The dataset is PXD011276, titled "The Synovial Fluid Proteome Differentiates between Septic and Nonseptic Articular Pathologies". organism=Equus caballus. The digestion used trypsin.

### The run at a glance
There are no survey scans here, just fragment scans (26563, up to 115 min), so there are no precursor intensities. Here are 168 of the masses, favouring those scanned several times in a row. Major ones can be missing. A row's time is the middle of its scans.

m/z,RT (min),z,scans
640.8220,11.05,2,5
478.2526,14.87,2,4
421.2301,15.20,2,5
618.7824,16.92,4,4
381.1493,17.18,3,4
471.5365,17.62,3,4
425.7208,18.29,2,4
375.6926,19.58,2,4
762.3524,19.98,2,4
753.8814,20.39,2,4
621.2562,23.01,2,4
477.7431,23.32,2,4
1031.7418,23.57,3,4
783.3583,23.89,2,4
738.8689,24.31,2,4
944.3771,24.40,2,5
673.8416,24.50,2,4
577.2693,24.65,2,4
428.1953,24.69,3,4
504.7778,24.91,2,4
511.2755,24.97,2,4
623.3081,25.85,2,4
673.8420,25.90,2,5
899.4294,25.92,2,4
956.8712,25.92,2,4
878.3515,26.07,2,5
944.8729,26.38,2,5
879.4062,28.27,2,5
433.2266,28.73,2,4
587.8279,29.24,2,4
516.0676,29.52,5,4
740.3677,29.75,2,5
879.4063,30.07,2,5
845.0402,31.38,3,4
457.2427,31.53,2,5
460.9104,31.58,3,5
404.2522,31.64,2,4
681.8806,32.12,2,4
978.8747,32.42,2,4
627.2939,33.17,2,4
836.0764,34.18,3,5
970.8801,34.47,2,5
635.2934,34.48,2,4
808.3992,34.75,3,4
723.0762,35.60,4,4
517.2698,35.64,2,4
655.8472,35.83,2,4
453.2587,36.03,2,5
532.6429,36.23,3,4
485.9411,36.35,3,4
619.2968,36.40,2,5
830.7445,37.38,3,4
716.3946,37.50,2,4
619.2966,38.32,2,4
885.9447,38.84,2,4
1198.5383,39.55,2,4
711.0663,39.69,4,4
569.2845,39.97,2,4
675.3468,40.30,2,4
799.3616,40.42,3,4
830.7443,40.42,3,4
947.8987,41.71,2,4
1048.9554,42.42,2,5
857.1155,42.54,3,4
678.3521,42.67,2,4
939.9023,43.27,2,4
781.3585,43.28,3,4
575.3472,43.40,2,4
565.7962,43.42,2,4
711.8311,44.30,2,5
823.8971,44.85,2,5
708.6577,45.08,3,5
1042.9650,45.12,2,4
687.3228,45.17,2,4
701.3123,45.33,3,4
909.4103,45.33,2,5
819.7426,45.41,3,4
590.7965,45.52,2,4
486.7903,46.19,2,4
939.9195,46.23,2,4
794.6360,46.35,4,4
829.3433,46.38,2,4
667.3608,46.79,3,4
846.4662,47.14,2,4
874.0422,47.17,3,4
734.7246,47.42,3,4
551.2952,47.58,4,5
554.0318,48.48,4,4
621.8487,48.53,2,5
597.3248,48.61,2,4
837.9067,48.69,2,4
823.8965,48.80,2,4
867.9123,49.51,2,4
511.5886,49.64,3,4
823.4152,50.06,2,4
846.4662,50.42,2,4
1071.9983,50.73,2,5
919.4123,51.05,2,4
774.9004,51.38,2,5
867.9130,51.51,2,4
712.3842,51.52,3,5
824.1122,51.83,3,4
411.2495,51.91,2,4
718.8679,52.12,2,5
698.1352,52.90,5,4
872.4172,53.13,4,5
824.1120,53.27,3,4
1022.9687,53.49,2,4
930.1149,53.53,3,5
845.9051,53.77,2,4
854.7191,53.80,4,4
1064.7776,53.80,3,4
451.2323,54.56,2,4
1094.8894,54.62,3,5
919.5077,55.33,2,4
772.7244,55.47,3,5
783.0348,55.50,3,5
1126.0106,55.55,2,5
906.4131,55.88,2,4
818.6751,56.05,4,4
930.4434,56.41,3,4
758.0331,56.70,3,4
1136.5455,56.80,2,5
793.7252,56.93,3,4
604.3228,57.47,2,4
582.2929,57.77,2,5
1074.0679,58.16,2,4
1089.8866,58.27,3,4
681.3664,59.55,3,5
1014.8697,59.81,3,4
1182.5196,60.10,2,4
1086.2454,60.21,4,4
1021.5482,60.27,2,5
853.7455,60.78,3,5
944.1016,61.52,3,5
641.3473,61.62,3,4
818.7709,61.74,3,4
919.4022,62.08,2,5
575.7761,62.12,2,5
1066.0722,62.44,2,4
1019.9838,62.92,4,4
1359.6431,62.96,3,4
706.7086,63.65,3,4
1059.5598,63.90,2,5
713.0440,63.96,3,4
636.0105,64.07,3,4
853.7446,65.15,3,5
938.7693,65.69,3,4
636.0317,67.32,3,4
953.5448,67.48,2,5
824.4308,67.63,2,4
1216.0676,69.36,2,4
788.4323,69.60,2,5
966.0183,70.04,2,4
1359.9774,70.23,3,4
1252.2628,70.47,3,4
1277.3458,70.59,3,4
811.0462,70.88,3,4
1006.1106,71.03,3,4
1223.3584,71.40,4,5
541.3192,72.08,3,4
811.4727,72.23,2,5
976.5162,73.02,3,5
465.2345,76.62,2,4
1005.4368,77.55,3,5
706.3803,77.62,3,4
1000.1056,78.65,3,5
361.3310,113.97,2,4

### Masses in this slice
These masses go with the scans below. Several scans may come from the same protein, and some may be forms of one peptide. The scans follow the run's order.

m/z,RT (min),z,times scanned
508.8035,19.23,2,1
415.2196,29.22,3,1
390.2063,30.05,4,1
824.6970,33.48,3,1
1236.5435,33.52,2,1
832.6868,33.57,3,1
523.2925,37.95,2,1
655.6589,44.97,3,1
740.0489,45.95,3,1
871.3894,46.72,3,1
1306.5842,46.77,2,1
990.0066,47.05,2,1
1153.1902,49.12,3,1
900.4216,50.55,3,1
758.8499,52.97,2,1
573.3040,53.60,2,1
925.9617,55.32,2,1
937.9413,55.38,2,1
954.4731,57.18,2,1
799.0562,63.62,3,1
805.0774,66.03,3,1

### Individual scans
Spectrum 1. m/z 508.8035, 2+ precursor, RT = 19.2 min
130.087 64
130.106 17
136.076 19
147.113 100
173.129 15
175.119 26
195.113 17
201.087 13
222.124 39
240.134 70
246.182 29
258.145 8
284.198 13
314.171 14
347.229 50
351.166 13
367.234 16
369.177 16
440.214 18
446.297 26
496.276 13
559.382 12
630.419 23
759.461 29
Candidate sequences:
1. EKEAIVTVK (confidence 99%)
Source protein: Pregnancy zone protein (LOC100061763, F6REX3)
Assigned peaks:
- 130.087: y1-NH3
- 147.113: y1
- 201.087: internal-EA
- 240.134: b2-H2O
- 246.182: y2
- 258.145: b2
- 284.198: internal-AIV
- 314.171: internal-EAI
- 347.229: y3
- 369.177: b3-H2O
- 440.214: b4-H2O
- 446.297: y4
- 559.382: y5
- 630.419: y6
- 759.461: y7

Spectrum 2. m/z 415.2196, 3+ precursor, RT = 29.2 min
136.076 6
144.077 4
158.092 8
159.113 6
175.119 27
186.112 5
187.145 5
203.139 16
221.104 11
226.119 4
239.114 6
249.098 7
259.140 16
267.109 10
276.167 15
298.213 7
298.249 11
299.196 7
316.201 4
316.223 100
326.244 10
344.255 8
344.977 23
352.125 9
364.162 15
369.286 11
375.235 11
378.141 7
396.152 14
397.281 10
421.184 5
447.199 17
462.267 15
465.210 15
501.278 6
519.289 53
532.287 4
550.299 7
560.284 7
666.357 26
Candidate sequences:
1. PEHTLFGSVTR (confidence 99%)
Source protein: Complement C1s subcomponent (C1S, A0A9L0SXE9)
Assigned peaks:
- 158.092: y1-NH3
- 175.119: y1
- 221.104: internal-HT-H2O
- 239.114: internal-HT
- 249.098: internal-EH-H2O
- 259.140: y2-NH3
- 267.109: internal-EH
- 276.167: y2
- 364.162: b3
- 375.235: y3
- 447.199: b4-H2O
- 462.267: y4
- 465.210: b4
- 501.278: y5-H2O
- 519.289: y5
- 560.284: b5-H2O
- 666.357: y6

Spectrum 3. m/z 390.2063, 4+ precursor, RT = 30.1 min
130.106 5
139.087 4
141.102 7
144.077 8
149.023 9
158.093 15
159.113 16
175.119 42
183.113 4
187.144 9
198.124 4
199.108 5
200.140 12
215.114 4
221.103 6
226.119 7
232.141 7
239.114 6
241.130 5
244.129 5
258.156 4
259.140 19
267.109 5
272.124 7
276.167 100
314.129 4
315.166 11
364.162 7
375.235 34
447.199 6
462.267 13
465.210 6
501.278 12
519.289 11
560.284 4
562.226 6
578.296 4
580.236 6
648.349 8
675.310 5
Against scan 2, the neutral mass is about 314.16 Da heavier. The peaks in common include scan 2's y1, y2, y3, y4 and y5.
Candidate sequences:
1. AKDPEHTLFGSVTR (confidence 99%)
Source protein: Complement C1s subcomponent (C1S, A0A9L0SXE9)
Assigned peaks:
- 158.093: y1-NH3
- 175.119: y1
- 183.113: b2-NH3
- 200.140: b2
- 221.103: internal-HT-H2O
- 239.114: internal-HT
- 244.129: internal-KD
- 258.156: y2-H2O
- 259.140: y2-NH3
- 267.109: internal-EH
- 276.167: y2
- 315.166: b3
- 364.162: internal-PEH
- 375.235: y3
- 462.267: y4
- 465.210: internal-PEHT
- 501.278: y5-H2O
- 519.289: y5
- 578.296: internal-PEHTL
- 648.349: y6-H2O

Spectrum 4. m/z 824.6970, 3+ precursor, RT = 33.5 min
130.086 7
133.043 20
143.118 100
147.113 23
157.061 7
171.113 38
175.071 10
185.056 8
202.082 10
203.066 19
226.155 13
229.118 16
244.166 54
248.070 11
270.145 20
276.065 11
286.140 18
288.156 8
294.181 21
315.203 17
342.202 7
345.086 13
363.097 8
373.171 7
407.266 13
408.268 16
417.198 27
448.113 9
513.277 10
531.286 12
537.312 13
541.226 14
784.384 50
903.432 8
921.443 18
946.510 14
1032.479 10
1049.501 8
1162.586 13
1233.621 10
Candidate sequences:
1. GIDSC[Carbamidomethyl]DGDSGGAFAIQHPNEEAPK (confidence 90%)
Source protein: Complement C1s subcomponent (C1S, A0A9L0SXE9)
Assigned peaks:
- 130.086: y1-NH3
- 133.043: immonium C(cam)
- 143.118: a2
- 147.113: y1
- 171.113: b2
- 175.071: internal-DS-CO
- 185.056: internal-DS-H2O
- 202.082: internal-SGG
- 203.066: internal-DS
- 226.155: y2-H2O
- 229.118: internal-ID
- 244.166: y2
- 248.070: internal-SC[Carbamidomethyl]
- 276.065: internal-C[Carbamidomethyl]D
- 286.140: b3
- 315.203: y3
- 345.086: internal-DSC[Carbamidomethyl]-H2O
- 363.097: internal-DSC[Carbamidomethyl]
- 373.171: b4
- 448.113: internal-C[Carbamidomethyl]DGD
- 541.226: internal-PNEEA
- 784.384: y7
- 903.432: y8-H2O
- 921.443: y8
- 1032.479: y9-NH3
- 1049.501: y9
- 1162.586: y10
- 1233.621: y11

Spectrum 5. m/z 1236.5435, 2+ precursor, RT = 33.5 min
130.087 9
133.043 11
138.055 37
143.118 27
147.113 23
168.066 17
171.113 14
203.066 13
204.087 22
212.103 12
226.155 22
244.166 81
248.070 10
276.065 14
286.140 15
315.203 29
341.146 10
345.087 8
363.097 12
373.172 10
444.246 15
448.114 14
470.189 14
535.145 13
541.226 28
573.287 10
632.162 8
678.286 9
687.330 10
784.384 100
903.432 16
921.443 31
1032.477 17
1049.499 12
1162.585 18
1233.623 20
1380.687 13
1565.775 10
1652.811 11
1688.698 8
Same neutral mass as scan 4, in a different charge state and at about the same time. Shared peaks include scan 4's y1, y2, y3, y7, y8, y9, y10 and y11.
Candidate sequences:
1. GIDSC[Carbamidomethyl]DGDSGGAFAIQHPNEEAPK (confidence 99%)
Source protein: Complement C1s subcomponent (C1S, A0A9L0SXE9)
Assigned peaks:
- 130.087: y1-NH3
- 133.043: immonium C(cam)
- 143.118: a2
- 147.113: y1
- 171.113: b2
- 203.066: internal-DS
- 212.103: internal-PN
- 226.155: y2-H2O
- 244.166: y2
- 248.070: internal-SC[Carbamidomethyl]
- 276.065: internal-C[Carbamidomethyl]D
- 286.140: b3
- 315.203: y3
- 341.146: internal-PNE
- 345.087: internal-DSC[Carbamidomethyl]-H2O
- 363.097: internal-DSC[Carbamidomethyl]
- 373.172: b4
- 444.246: y4
- 448.114: internal-C[Carbamidomethyl]DGD
- 470.189: internal-PNEE
- 541.226: internal-PNEEA
- 573.287: y5
- 687.330: y6
- 784.384: y7
- 903.432: y8-H2O
- 921.443: y8
- 1032.477: y9-NH3
- 1049.499: y9
- 1162.585: y10
- 1233.623: y11
- 1380.687: y12
- 1565.775: y15
- 1652.811: y16
- 1688.698: b17

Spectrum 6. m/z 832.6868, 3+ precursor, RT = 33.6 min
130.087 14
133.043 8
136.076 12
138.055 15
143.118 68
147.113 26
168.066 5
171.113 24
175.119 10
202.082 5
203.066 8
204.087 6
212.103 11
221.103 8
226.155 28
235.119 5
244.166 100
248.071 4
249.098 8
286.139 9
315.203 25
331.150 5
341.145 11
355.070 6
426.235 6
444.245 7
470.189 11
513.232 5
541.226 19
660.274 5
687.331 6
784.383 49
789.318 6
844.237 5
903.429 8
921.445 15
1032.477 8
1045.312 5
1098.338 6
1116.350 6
Compared with scan 5, the neutral mass is about 23.97 Da heavier. The peaks in common include that scan's b3, y1, y2, y3, y4, y6, y7 and y8.
Candidate sequences:
1. GIDSC[Carbamidomethyl]DGDSGGAFAIQHPNEEAPK with an aluminium ion in place of three protons (+23.958 Da); the site is not settled (confidence 90%)
Source protein: Complement C1s subcomponent (C1S, A0A9L0SXE9)
Assigned peaks:
- 130.087: y1-NH3
- 133.043: immonium C(cam)
- 143.118: a2
- 147.113: y1
- 171.113: b2
- 202.082: internal-SGG
- 203.066: internal-DS
- 212.103: internal-PN
- 226.155: y2-H2O
- 235.119: internal-HP
- 244.166: y2
- 248.071: internal-SC[Carbamidomethyl]
- 286.139: b3
- 315.203: y3
- 341.145: internal-PNE
- 426.235: y4-H2O
- 444.245: y4
- 470.189: internal-PNEE
- 541.226: internal-PNEEA
- 687.331: y6
- 784.383: y7
- 844.237: b8
- 903.429: y8-H2O
- 921.445: y8
- 1032.477: y9-NH3
- 1045.312: b11
- 1098.338: b12-H2O
- 1116.350: b12

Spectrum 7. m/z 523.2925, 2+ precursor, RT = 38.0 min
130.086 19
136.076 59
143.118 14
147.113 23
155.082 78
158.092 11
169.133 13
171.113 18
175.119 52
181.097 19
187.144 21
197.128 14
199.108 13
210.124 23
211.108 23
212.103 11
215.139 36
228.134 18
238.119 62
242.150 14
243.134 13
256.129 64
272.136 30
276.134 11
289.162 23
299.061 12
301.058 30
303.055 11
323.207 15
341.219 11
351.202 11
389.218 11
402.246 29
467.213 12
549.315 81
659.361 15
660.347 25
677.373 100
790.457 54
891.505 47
Candidate sequences:
1. GPTLQFINR (confidence 99%)
Source protein: Pregnancy zone protein (LOC100061763, F6REX3)
Assigned peaks:
- 155.082: b2
- 158.092: y1-NH3
- 171.113: internal-PT-CO
- 175.119: y1
- 181.097: internal-PT-H2O
- 187.144: internal-TL-CO
- 197.128: internal-TL-H2O
- 199.108: internal-PT
- 215.139: internal-TL
- 228.134: a3
- 238.119: b3-H2O
- 242.150: internal-LQ
- 256.129: b3
- 272.136: y2-NH3
- 276.134: internal-QF
- 289.162: y2
- 351.202: b4-H2O
- 389.218: internal-LQF
- 402.246: y3
- 549.315: y4
- 660.347: y5-NH3
- 677.373: y5
- 790.457: y6
- 891.505: y7

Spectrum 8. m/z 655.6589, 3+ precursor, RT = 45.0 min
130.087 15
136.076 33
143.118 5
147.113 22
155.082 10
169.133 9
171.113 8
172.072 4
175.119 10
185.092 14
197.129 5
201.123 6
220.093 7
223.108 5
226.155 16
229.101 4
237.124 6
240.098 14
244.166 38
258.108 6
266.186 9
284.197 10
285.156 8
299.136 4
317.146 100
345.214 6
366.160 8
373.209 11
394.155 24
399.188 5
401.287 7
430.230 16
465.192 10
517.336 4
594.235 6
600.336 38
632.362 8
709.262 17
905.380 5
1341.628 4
Candidate sequences:
1. C[Pyro-carbamidomethyl]IHAEDITHNGIIYTPK (confidence 40%)
2. something else (confidence 60%)
Source protein: Pregnancy zone protein (LOC100061763, F6REX3), if the peptide is right
Assigned peaks:
- 130.087: y1-NH3
- 136.076: immonium Y
- 147.113: y1
- 226.155: y2-H2O
- 229.101: a2
- 244.166: y2
- 284.197: internal-GII
- 285.156: internal-NGI
- 345.214: y3
- 366.160: a3
- 394.155: b3
- 465.192: b4
- 594.235: b5
- 709.262: b6
- 905.380: b8-H2O

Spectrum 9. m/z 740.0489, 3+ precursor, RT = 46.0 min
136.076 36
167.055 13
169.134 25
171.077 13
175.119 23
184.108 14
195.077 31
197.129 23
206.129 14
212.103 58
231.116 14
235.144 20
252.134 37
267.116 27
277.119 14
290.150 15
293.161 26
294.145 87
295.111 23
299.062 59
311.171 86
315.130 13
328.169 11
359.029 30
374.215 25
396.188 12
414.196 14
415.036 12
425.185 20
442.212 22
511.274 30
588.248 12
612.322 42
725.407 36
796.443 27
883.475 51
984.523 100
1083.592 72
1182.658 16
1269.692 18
Candidate sequences:
1. NPVMYVGSTSVVTSALTHAQR (confidence 99%)
Source protein: Complement C1s subcomponent (C1S, A0A9L0SXE9)
Assigned peaks:
- 136.076: immonium Y
- 169.134: internal-PV-CO
- 175.119: y1
- 184.108: a2
- 195.077: b2-NH3
- 197.129: internal-PV
- 212.103: b2
- 231.116: internal-VM
- 267.116: internal-MY-CO
- 293.161: b3-H2O
- 294.145: b3-NH3
- 295.111: internal-MY
- 311.171: b3
- 328.169: internal-PVM
- 374.215: y3
- 425.185: b4-NH3
- 442.212: b4
- 511.274: y4
- 588.248: b5-NH3
- 612.322: y5
- 725.407: y6
- 796.443: y7
- 883.475: y8
- 984.523: y9
- 1083.592: y10
- 1182.658: y11
- 1269.692: y12

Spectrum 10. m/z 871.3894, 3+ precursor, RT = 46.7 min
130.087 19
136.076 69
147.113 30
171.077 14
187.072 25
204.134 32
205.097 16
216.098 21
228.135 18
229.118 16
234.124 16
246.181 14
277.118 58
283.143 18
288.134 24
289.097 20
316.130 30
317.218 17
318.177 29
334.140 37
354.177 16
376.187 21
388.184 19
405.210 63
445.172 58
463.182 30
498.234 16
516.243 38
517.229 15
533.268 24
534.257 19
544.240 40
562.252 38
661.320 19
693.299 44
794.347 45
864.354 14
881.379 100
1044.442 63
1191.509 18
Candidate sequences:
1. EGFEVVQGSVSSTNFYSTC[Carbamidomethyl]QSNGK (confidence 99%)
Source protein: Complement C1s subcomponent (C1S, A0A9L0SXE9)
Assigned peaks:
- 130.087: y1-NH3
- 136.076: immonium Y
- 147.113: y1
- 187.072: b2
- 204.134: y2
- 205.097: internal-GF
- 216.098: internal-TN
- 228.135: internal-VQ
- 229.118: internal-EV
- 277.118: internal-FE
- 289.097: internal-C[Carbamidomethyl]Q
- 316.130: b3-H2O
- 318.177: y3
- 334.140: b3
- 376.187: internal-FEV
- 388.184: y4-NH3
- 405.210: y4
- 445.172: b4-H2O
- 463.182: b4
- 516.243: y5-NH3
- 533.268: y5
- 534.257: a5
- 544.240: b5-H2O
- 562.252: b5
- 661.320: b6
- 693.299: y6
- 794.347: y7
- 864.354: y8-NH3
- 881.379: y8
- 1044.442: y9
- 1191.509: y10

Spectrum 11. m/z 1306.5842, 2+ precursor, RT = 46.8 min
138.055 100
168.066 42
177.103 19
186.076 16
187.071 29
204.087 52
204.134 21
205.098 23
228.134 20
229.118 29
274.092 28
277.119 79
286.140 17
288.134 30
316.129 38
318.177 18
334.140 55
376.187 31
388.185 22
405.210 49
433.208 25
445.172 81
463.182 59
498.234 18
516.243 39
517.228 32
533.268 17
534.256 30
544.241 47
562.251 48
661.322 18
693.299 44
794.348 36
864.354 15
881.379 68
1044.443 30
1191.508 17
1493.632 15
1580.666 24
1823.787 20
The same neutral mass as scan 10, at another charge and at about the same time. Recurring here: that scan's y3, y4, y5, y6, y7, y8, y9 and y10.
Candidate sequences:
1. EGFEVVQGSVSSTNFYSTC[Carbamidomethyl]QSNGK (confidence 99%)
Source protein: Complement C1s subcomponent (C1S, A0A9L0SXE9)
Assigned peaks:
- 177.103: internal-GF-CO
- 187.071: b2
- 204.134: y2
- 205.098: internal-GF
- 228.134: internal-VQ
- 229.118: internal-EV
- 277.119: internal-FE
- 316.129: b3-H2O
- 318.177: y3
- 334.140: b3
- 376.187: internal-FEV
- 388.185: y4-NH3
- 405.210: y4
- 433.208: internal-GFEV
- 445.172: b4-H2O
- 463.182: b4
- 516.243: y5-NH3
- 533.268: y5
- 534.256: a5
- 544.241: b5-H2O
- 562.251: b5
- 661.322: b6
- 693.299: y6
- 794.348: y7
- 864.354: y8-NH3
- 881.379: y8
- 1044.443: y9
- 1191.508: y10
- 1493.632: y13
- 1580.666: y14
- 1823.787: y17

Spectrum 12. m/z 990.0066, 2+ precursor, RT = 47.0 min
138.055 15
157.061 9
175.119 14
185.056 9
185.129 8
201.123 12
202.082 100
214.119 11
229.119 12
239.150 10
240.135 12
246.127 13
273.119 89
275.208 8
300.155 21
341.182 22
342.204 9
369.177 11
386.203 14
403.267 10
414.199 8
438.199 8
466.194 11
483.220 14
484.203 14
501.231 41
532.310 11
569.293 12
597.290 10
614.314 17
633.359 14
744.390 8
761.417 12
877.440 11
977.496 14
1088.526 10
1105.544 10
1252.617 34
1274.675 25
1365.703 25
Candidate sequences:
1. SNALDIIFQTDQTEQKK (confidence 99%)
Source protein: Complement C1s subcomponent (C1S, A0A9L0SXE9)
Assigned peaks:
- 185.056: b2-NH3
- 185.129: internal-AL
- 201.123: internal-LD-CO
- 202.082: b2
- 229.119: internal-LD
- 273.119: b3
- 275.208: y2
- 300.155: internal-ALD
- 342.204: internal-LDI
- 369.177: b4-NH3
- 386.203: b4
- 403.267: y3
- 414.199: internal-NALD
- 483.220: b5-H2O
- 484.203: b5-NH3
- 501.231: b5
- 532.310: y4
- 597.290: b6-NH3
- 614.314: b6
- 633.359: y5
- 744.390: y6-NH3
- 761.417: y6
- 977.496: y8
- 1088.526: y9-NH3
- 1105.544: y9
- 1252.617: y10
- 1365.703: y11

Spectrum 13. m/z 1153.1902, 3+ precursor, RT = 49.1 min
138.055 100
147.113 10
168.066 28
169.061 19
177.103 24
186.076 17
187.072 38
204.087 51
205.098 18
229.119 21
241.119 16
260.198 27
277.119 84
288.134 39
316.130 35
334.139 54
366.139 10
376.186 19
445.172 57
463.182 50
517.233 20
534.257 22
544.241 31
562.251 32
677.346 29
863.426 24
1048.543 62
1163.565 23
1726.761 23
Relative to scan 11, this peptide measures about 845.39 Da heavier. Shared peaks include scan 11's b2, b3, b4 and b5. Shifted by that mass: scan 11's y3 to 1163.565 (y10 here), y8 to 1726.761 (y15 here).
Candidate sequences:
1. EGFEVVQGSVSSTNFYSTC[Carbamidomethyl]QSN[Deamidated]GKWSNSELK (confidence 90%)
Source protein: Complement C1s subcomponent (C1S, A0A9L0SXE9)
Assigned peaks:
- 147.113: y1
- 169.061: b2-H2O
- 177.103: internal-GF-CO
- 187.072: b2
- 205.098: internal-GF
- 229.119: internal-EV
- 260.198: y2
- 277.119: internal-FE
- 316.130: b3-H2O
- 334.139: b3
- 376.186: internal-FEV
- 445.172: b4-H2O
- 463.182: b4
- 534.257: a5
- 544.241: b5-H2O
- 562.251: b5
- 677.346: y6
- 863.426: y7
- 1048.543: y9
- 1163.565: y10
- 1726.761: y15

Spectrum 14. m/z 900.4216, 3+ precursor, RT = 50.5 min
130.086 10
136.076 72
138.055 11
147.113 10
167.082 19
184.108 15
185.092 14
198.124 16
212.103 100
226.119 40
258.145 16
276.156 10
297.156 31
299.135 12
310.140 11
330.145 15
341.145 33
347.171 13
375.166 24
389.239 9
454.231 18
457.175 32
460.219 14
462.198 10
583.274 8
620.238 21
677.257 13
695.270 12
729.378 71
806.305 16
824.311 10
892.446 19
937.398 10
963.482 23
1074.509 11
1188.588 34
Candidate sequences:
1. EPTM[Oxidation]YGEILSPNYPQAYPNEIEK (confidence 85%)
2. something else (confidence 15%)
Source protein: Complement C1s subcomponent (C1S, A0A9L0SXE9)
Assigned peaks:
- 130.086: y1-NH3
- 136.076: immonium Y
- 147.113: y1
- 167.082: internal-SP-H2O
- 184.108: internal-PN-CO
- 185.092: internal-SP
- 198.124: internal-PQ-CO
- 212.103: internal-PN
- 226.119: internal-PQ
- 258.145: y2-H2O
- 276.156: y2
- 297.156: internal-PQA
- 299.135: internal-SPN
- 310.140: b3-H2O
- 341.145: internal-PNE
- 375.166: internal-PNY
- 389.239: y3
- 454.231: internal-PNEI
- 457.175: b4-H2O
- 460.219: internal-YPQA
- 462.198: internal-SPNY
- 583.274: internal-PNEIE
- 620.238: b5-H2O
- 677.257: b6-H2O
- 695.270: b6
- 729.378: y6
- 806.305: b7-H2O
- 824.311: b7
- 892.446: y7
- 937.398: b8
- 963.482: y8
- 1074.509: y9-NH3
- 1188.588: y10

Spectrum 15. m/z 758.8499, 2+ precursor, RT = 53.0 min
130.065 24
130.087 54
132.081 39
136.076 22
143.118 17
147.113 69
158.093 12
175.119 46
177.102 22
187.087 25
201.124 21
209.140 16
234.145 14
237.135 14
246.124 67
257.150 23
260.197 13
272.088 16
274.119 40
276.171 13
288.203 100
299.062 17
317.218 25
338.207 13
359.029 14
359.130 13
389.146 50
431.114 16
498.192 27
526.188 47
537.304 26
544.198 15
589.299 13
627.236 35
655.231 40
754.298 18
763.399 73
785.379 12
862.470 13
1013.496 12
Candidate sequences:
1. SWDIEVPEGYGIK with an aluminium ion in place of three protons (+23.958 Da) (unlocalised) (confidence 90%)
Source protein: Complement C1s subcomponent (C1S, A0A9L0SXE9)
Assigned peaks:
- 130.087: y1-NH3
- 136.076: immonium Y
- 147.113: y1
- 246.124: a2
- 260.197: y2
- 274.119: b2
- 317.218: y3
- 498.192: a4
- 526.188: b4
- 537.304: y5
- 627.236: a5
- 655.231: b5
- 754.298: b6
- 763.399: y7
- 862.470: y8

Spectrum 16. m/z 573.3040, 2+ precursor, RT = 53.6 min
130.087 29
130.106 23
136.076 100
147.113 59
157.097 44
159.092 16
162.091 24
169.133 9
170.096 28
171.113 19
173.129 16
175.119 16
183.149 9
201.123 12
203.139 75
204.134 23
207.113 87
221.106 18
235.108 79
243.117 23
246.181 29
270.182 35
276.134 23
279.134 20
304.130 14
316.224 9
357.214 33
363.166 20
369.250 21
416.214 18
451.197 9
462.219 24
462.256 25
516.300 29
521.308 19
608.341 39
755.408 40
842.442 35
Candidate sequences:
1. GVFSFSFQVK (confidence 99%)
Source protein: Pregnancy zone protein (LOC100061763, F6REX3)
Assigned peaks:
- 130.087: y1-NH3
- 147.113: y1
- 157.097: b2
- 246.181: y2
- 357.214: y3-NH3
- 363.166: internal-SFQ
- 521.308: y4
- 608.341: y5
- 755.408: y6
- 842.442: y7

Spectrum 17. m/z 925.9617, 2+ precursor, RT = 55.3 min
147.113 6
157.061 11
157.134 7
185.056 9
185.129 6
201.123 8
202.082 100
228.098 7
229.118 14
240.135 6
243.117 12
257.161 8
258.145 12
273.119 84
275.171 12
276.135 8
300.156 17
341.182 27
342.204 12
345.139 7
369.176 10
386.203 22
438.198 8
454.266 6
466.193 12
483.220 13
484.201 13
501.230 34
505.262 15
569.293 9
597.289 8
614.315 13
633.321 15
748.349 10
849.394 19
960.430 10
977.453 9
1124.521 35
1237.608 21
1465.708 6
Against scan 12, the neutral mass is about 128.09 Da lighter. Recurring here: scan 12's b2, b3, b4, b5 and b6. Shifted by that mass: that scan's y2 to 147.113 (y1 here), y3 to 275.171 (y2 here), y5 to 505.262 (y4 here), y6 to 633.321 (y5 here), y8 to 849.394 (y7 here).
Candidate sequences:
1. SNALDIIFQTDQTEQK (confidence 99%)
Source protein: Complement C1s subcomponent (C1S, A0A9L0SXE9)
Assigned peaks:
- 147.113: y1
- 157.134: internal-AL-CO
- 185.056: b2-NH3
- 185.129: internal-AL
- 201.123: internal-LD-CO
- 202.082: b2
- 229.118: internal-LD
- 257.161: y2-H2O
- 258.145: y2-NH3
- 273.119: b3
- 275.171: y2
- 276.135: internal-FQ
- 300.156: internal-ALD
- 342.204: internal-LDI
- 345.139: internal-QTD
- 369.176: b4-NH3
- 386.203: b4
- 483.220: b5-H2O
- 484.201: b5-NH3
- 501.230: b5
- 505.262: y4
- 597.289: b6-NH3
- 614.315: b6
- 633.321: y5
- 748.349: y6
- 849.394: y7
- 960.430: y8-NH3
- 977.453: y8
- 1124.521: y9
- 1237.608: y10
- 1465.708: y12

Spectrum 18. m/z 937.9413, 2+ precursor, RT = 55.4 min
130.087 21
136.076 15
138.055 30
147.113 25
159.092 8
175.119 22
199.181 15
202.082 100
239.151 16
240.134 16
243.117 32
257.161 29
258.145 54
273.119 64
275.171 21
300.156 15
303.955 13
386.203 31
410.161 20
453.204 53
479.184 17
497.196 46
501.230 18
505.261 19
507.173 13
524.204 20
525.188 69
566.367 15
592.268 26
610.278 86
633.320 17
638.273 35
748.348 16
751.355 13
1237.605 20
Against scan 17, this peptide measures about 23.96 Da heavier. Shared peaks include scan 17's b3, b4, y1, y2, y4, y5, y6 and y10. Shifted by that mass: scan 17's b5 to 525.188, b6 to 638.273.
Candidate sequences:
1. SNALDIIFQTDQTEQK plus an aluminium ion in place of three protons (+23.958 Da), site not determined (confidence 90%)
Source protein: Complement C1s subcomponent (C1S, A0A9L0SXE9)
Assigned peaks:
- 130.087: y1-NH3
- 147.113: y1
- 202.082: b2
- 257.161: y2-H2O
- 258.145: y2-NH3
- 273.119: b3
- 275.171: y2
- 386.203: b4
- 497.196: a5
- 505.261: y4
- 507.173: b5-H2O
- 525.188: b5
- 610.278: a6
- 633.320: y5
- 638.273: b6
- 748.348: y6
- 751.355: b7
- 1237.605: y10

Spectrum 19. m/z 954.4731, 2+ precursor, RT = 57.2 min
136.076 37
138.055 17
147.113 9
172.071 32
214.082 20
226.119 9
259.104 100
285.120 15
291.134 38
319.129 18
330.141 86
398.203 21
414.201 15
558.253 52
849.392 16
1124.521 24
Candidate sequences:
1. [Carbamidomethyl]-SNALDIIFQTDQTEQK (confidence 40%)
2. something else (confidence 60%)
Source protein: Complement C1s subcomponent (C1S, A0A9L0SXE9), if the peptide is right
Assigned peaks:
- 147.113: y1
- 259.104: b2
- 330.141: b3
- 414.201: internal-NALD
- 558.253: b5
- 849.392: y7
- 1124.521: y9

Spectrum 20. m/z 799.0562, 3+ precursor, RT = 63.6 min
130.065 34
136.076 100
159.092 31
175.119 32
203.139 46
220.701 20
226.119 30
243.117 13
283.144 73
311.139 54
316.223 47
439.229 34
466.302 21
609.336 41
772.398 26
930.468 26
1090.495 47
Candidate sequences:
1. FYVAGLVSWGPQC[Carbamidomethyl]GTYGIYTR (confidence 90%)
Source protein: Complement C1s subcomponent (C1S, A0A9L0SXE9)
Assigned peaks:
- 136.076: immonium Y
- 159.092: immonium W
- 175.119: y1
- 226.119: internal-PQ
- 283.144: a2
- 311.139: b2
- 439.229: y3
- 609.336: y5
- 772.398: y6
- 930.468: y8
- 1090.495: y9

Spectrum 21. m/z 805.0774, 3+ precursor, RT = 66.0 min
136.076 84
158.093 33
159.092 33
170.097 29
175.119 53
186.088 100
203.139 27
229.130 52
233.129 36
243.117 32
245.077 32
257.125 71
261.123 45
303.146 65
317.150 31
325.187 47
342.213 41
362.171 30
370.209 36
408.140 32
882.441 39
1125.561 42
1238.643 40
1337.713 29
Candidate sequences:
1. AGGALIDEYWVLTAAHVVEENR (confidence 90%)
Source protein: Complement C1s subcomponent (C1S, A0A9L0SXE9)
Assigned peaks:
- 136.076: immonium Y
- 158.093: a3
- 159.092: immonium W
- 175.119: y1
- 186.088: b3
- 229.130: a4
- 245.077: internal-DE
- 257.125: b4
- 342.213: a5
- 370.209: b5
- 408.140: internal-DEY
- 882.441: y7
- 1125.561: y10
- 1238.643: y11
- 1337.713: y12

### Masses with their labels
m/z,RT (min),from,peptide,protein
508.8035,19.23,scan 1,EKEAIVTVK,Pregnancy zone protein (F6REX3)
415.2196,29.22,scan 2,PEHTLFGSVTR,C1S
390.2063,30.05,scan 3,AKDPEHTLFGSVTR,C1S
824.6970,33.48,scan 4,GIDSC[Carbamidomethyl]DGDSGGAFAIQHPNEEAPK,C1S
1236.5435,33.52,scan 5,GIDSC[Carbamidomethyl]DGDSGGAFAIQHPNEEAPK,C1S
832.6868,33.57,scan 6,"GIDSC[Carbamidomethyl]DGDSGGAFAIQHPNEEAPK plus an aluminium ion in place of three protons (+23.958 Da), site not determined",C1S
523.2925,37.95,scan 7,GPTLQFINR,Pregnancy zone protein (F6REX3)
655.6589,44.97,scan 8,C[Pyro-carbamidomethyl]IHAEDITHNGIIYTPK (only a guess),"Pregnancy zone protein (F6REX3), if the peptide is right"
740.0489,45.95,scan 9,NPVMYVGSTSVVTSALTHAQR,C1S
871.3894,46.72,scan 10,EGFEVVQGSVSSTNFYSTC[Carbamidomethyl]QSNGK,C1S
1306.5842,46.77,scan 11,EGFEVVQGSVSSTNFYSTC[Carbamidomethyl]QSNGK,C1S
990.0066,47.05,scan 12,SNALDIIFQTDQTEQKK,C1S
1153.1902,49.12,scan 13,EGFEVVQGSVSSTNFYSTC[Carbamidomethyl]QSN[Deamidated]GKWSNSELK,C1S
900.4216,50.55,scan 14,EPTM[Oxidation]YGEILSPNYPQAYPNEIEK,C1S
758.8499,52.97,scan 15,"SWDIEVPEGYGIK, carrying an aluminium ion in place of three protons (+23.958 Da) at an undetermined site",C1S
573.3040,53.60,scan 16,GVFSFSFQVK,Pregnancy zone protein (F6REX3)
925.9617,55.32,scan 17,SNALDIIFQTDQTEQK,C1S
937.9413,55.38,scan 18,SNALDIIFQTDQTEQK with an aluminium ion in place of three protons (+23.958 Da); the site is not settled,C1S
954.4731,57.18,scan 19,[Carbamidomethyl]-SNALDIIFQTDQTEQK (only a guess),"C1S, if the peptide is right"
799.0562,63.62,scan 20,FYVAGLVSWGPQC[Carbamidomethyl]GTYGIYTR,C1S
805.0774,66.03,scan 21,AGGALIDEYWVLTAAHVVEENR,C1S

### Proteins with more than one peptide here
- Scans 1, 7 and 16: 3 peptides of Pregnancy zone protein (LOC100061763, F6REX3). These scans cover residues 106-114, 520-529 and 1278-1286 of its 1477 residues. Scan 8 may belong here too.
- Scans 2, 3, 4, 5, 6, 9, 10, 11, 12, 13, 14, 15, 17, 18, 20 and 21: 12 peptides of Complement C1s subcomponent (C1S, A0A9L0SXE9). These scans cover residues 37-72, 286-302, 344-374, 391-404, 481-523 and 645-689 of its 710 residues. Scan 19 may belong here too.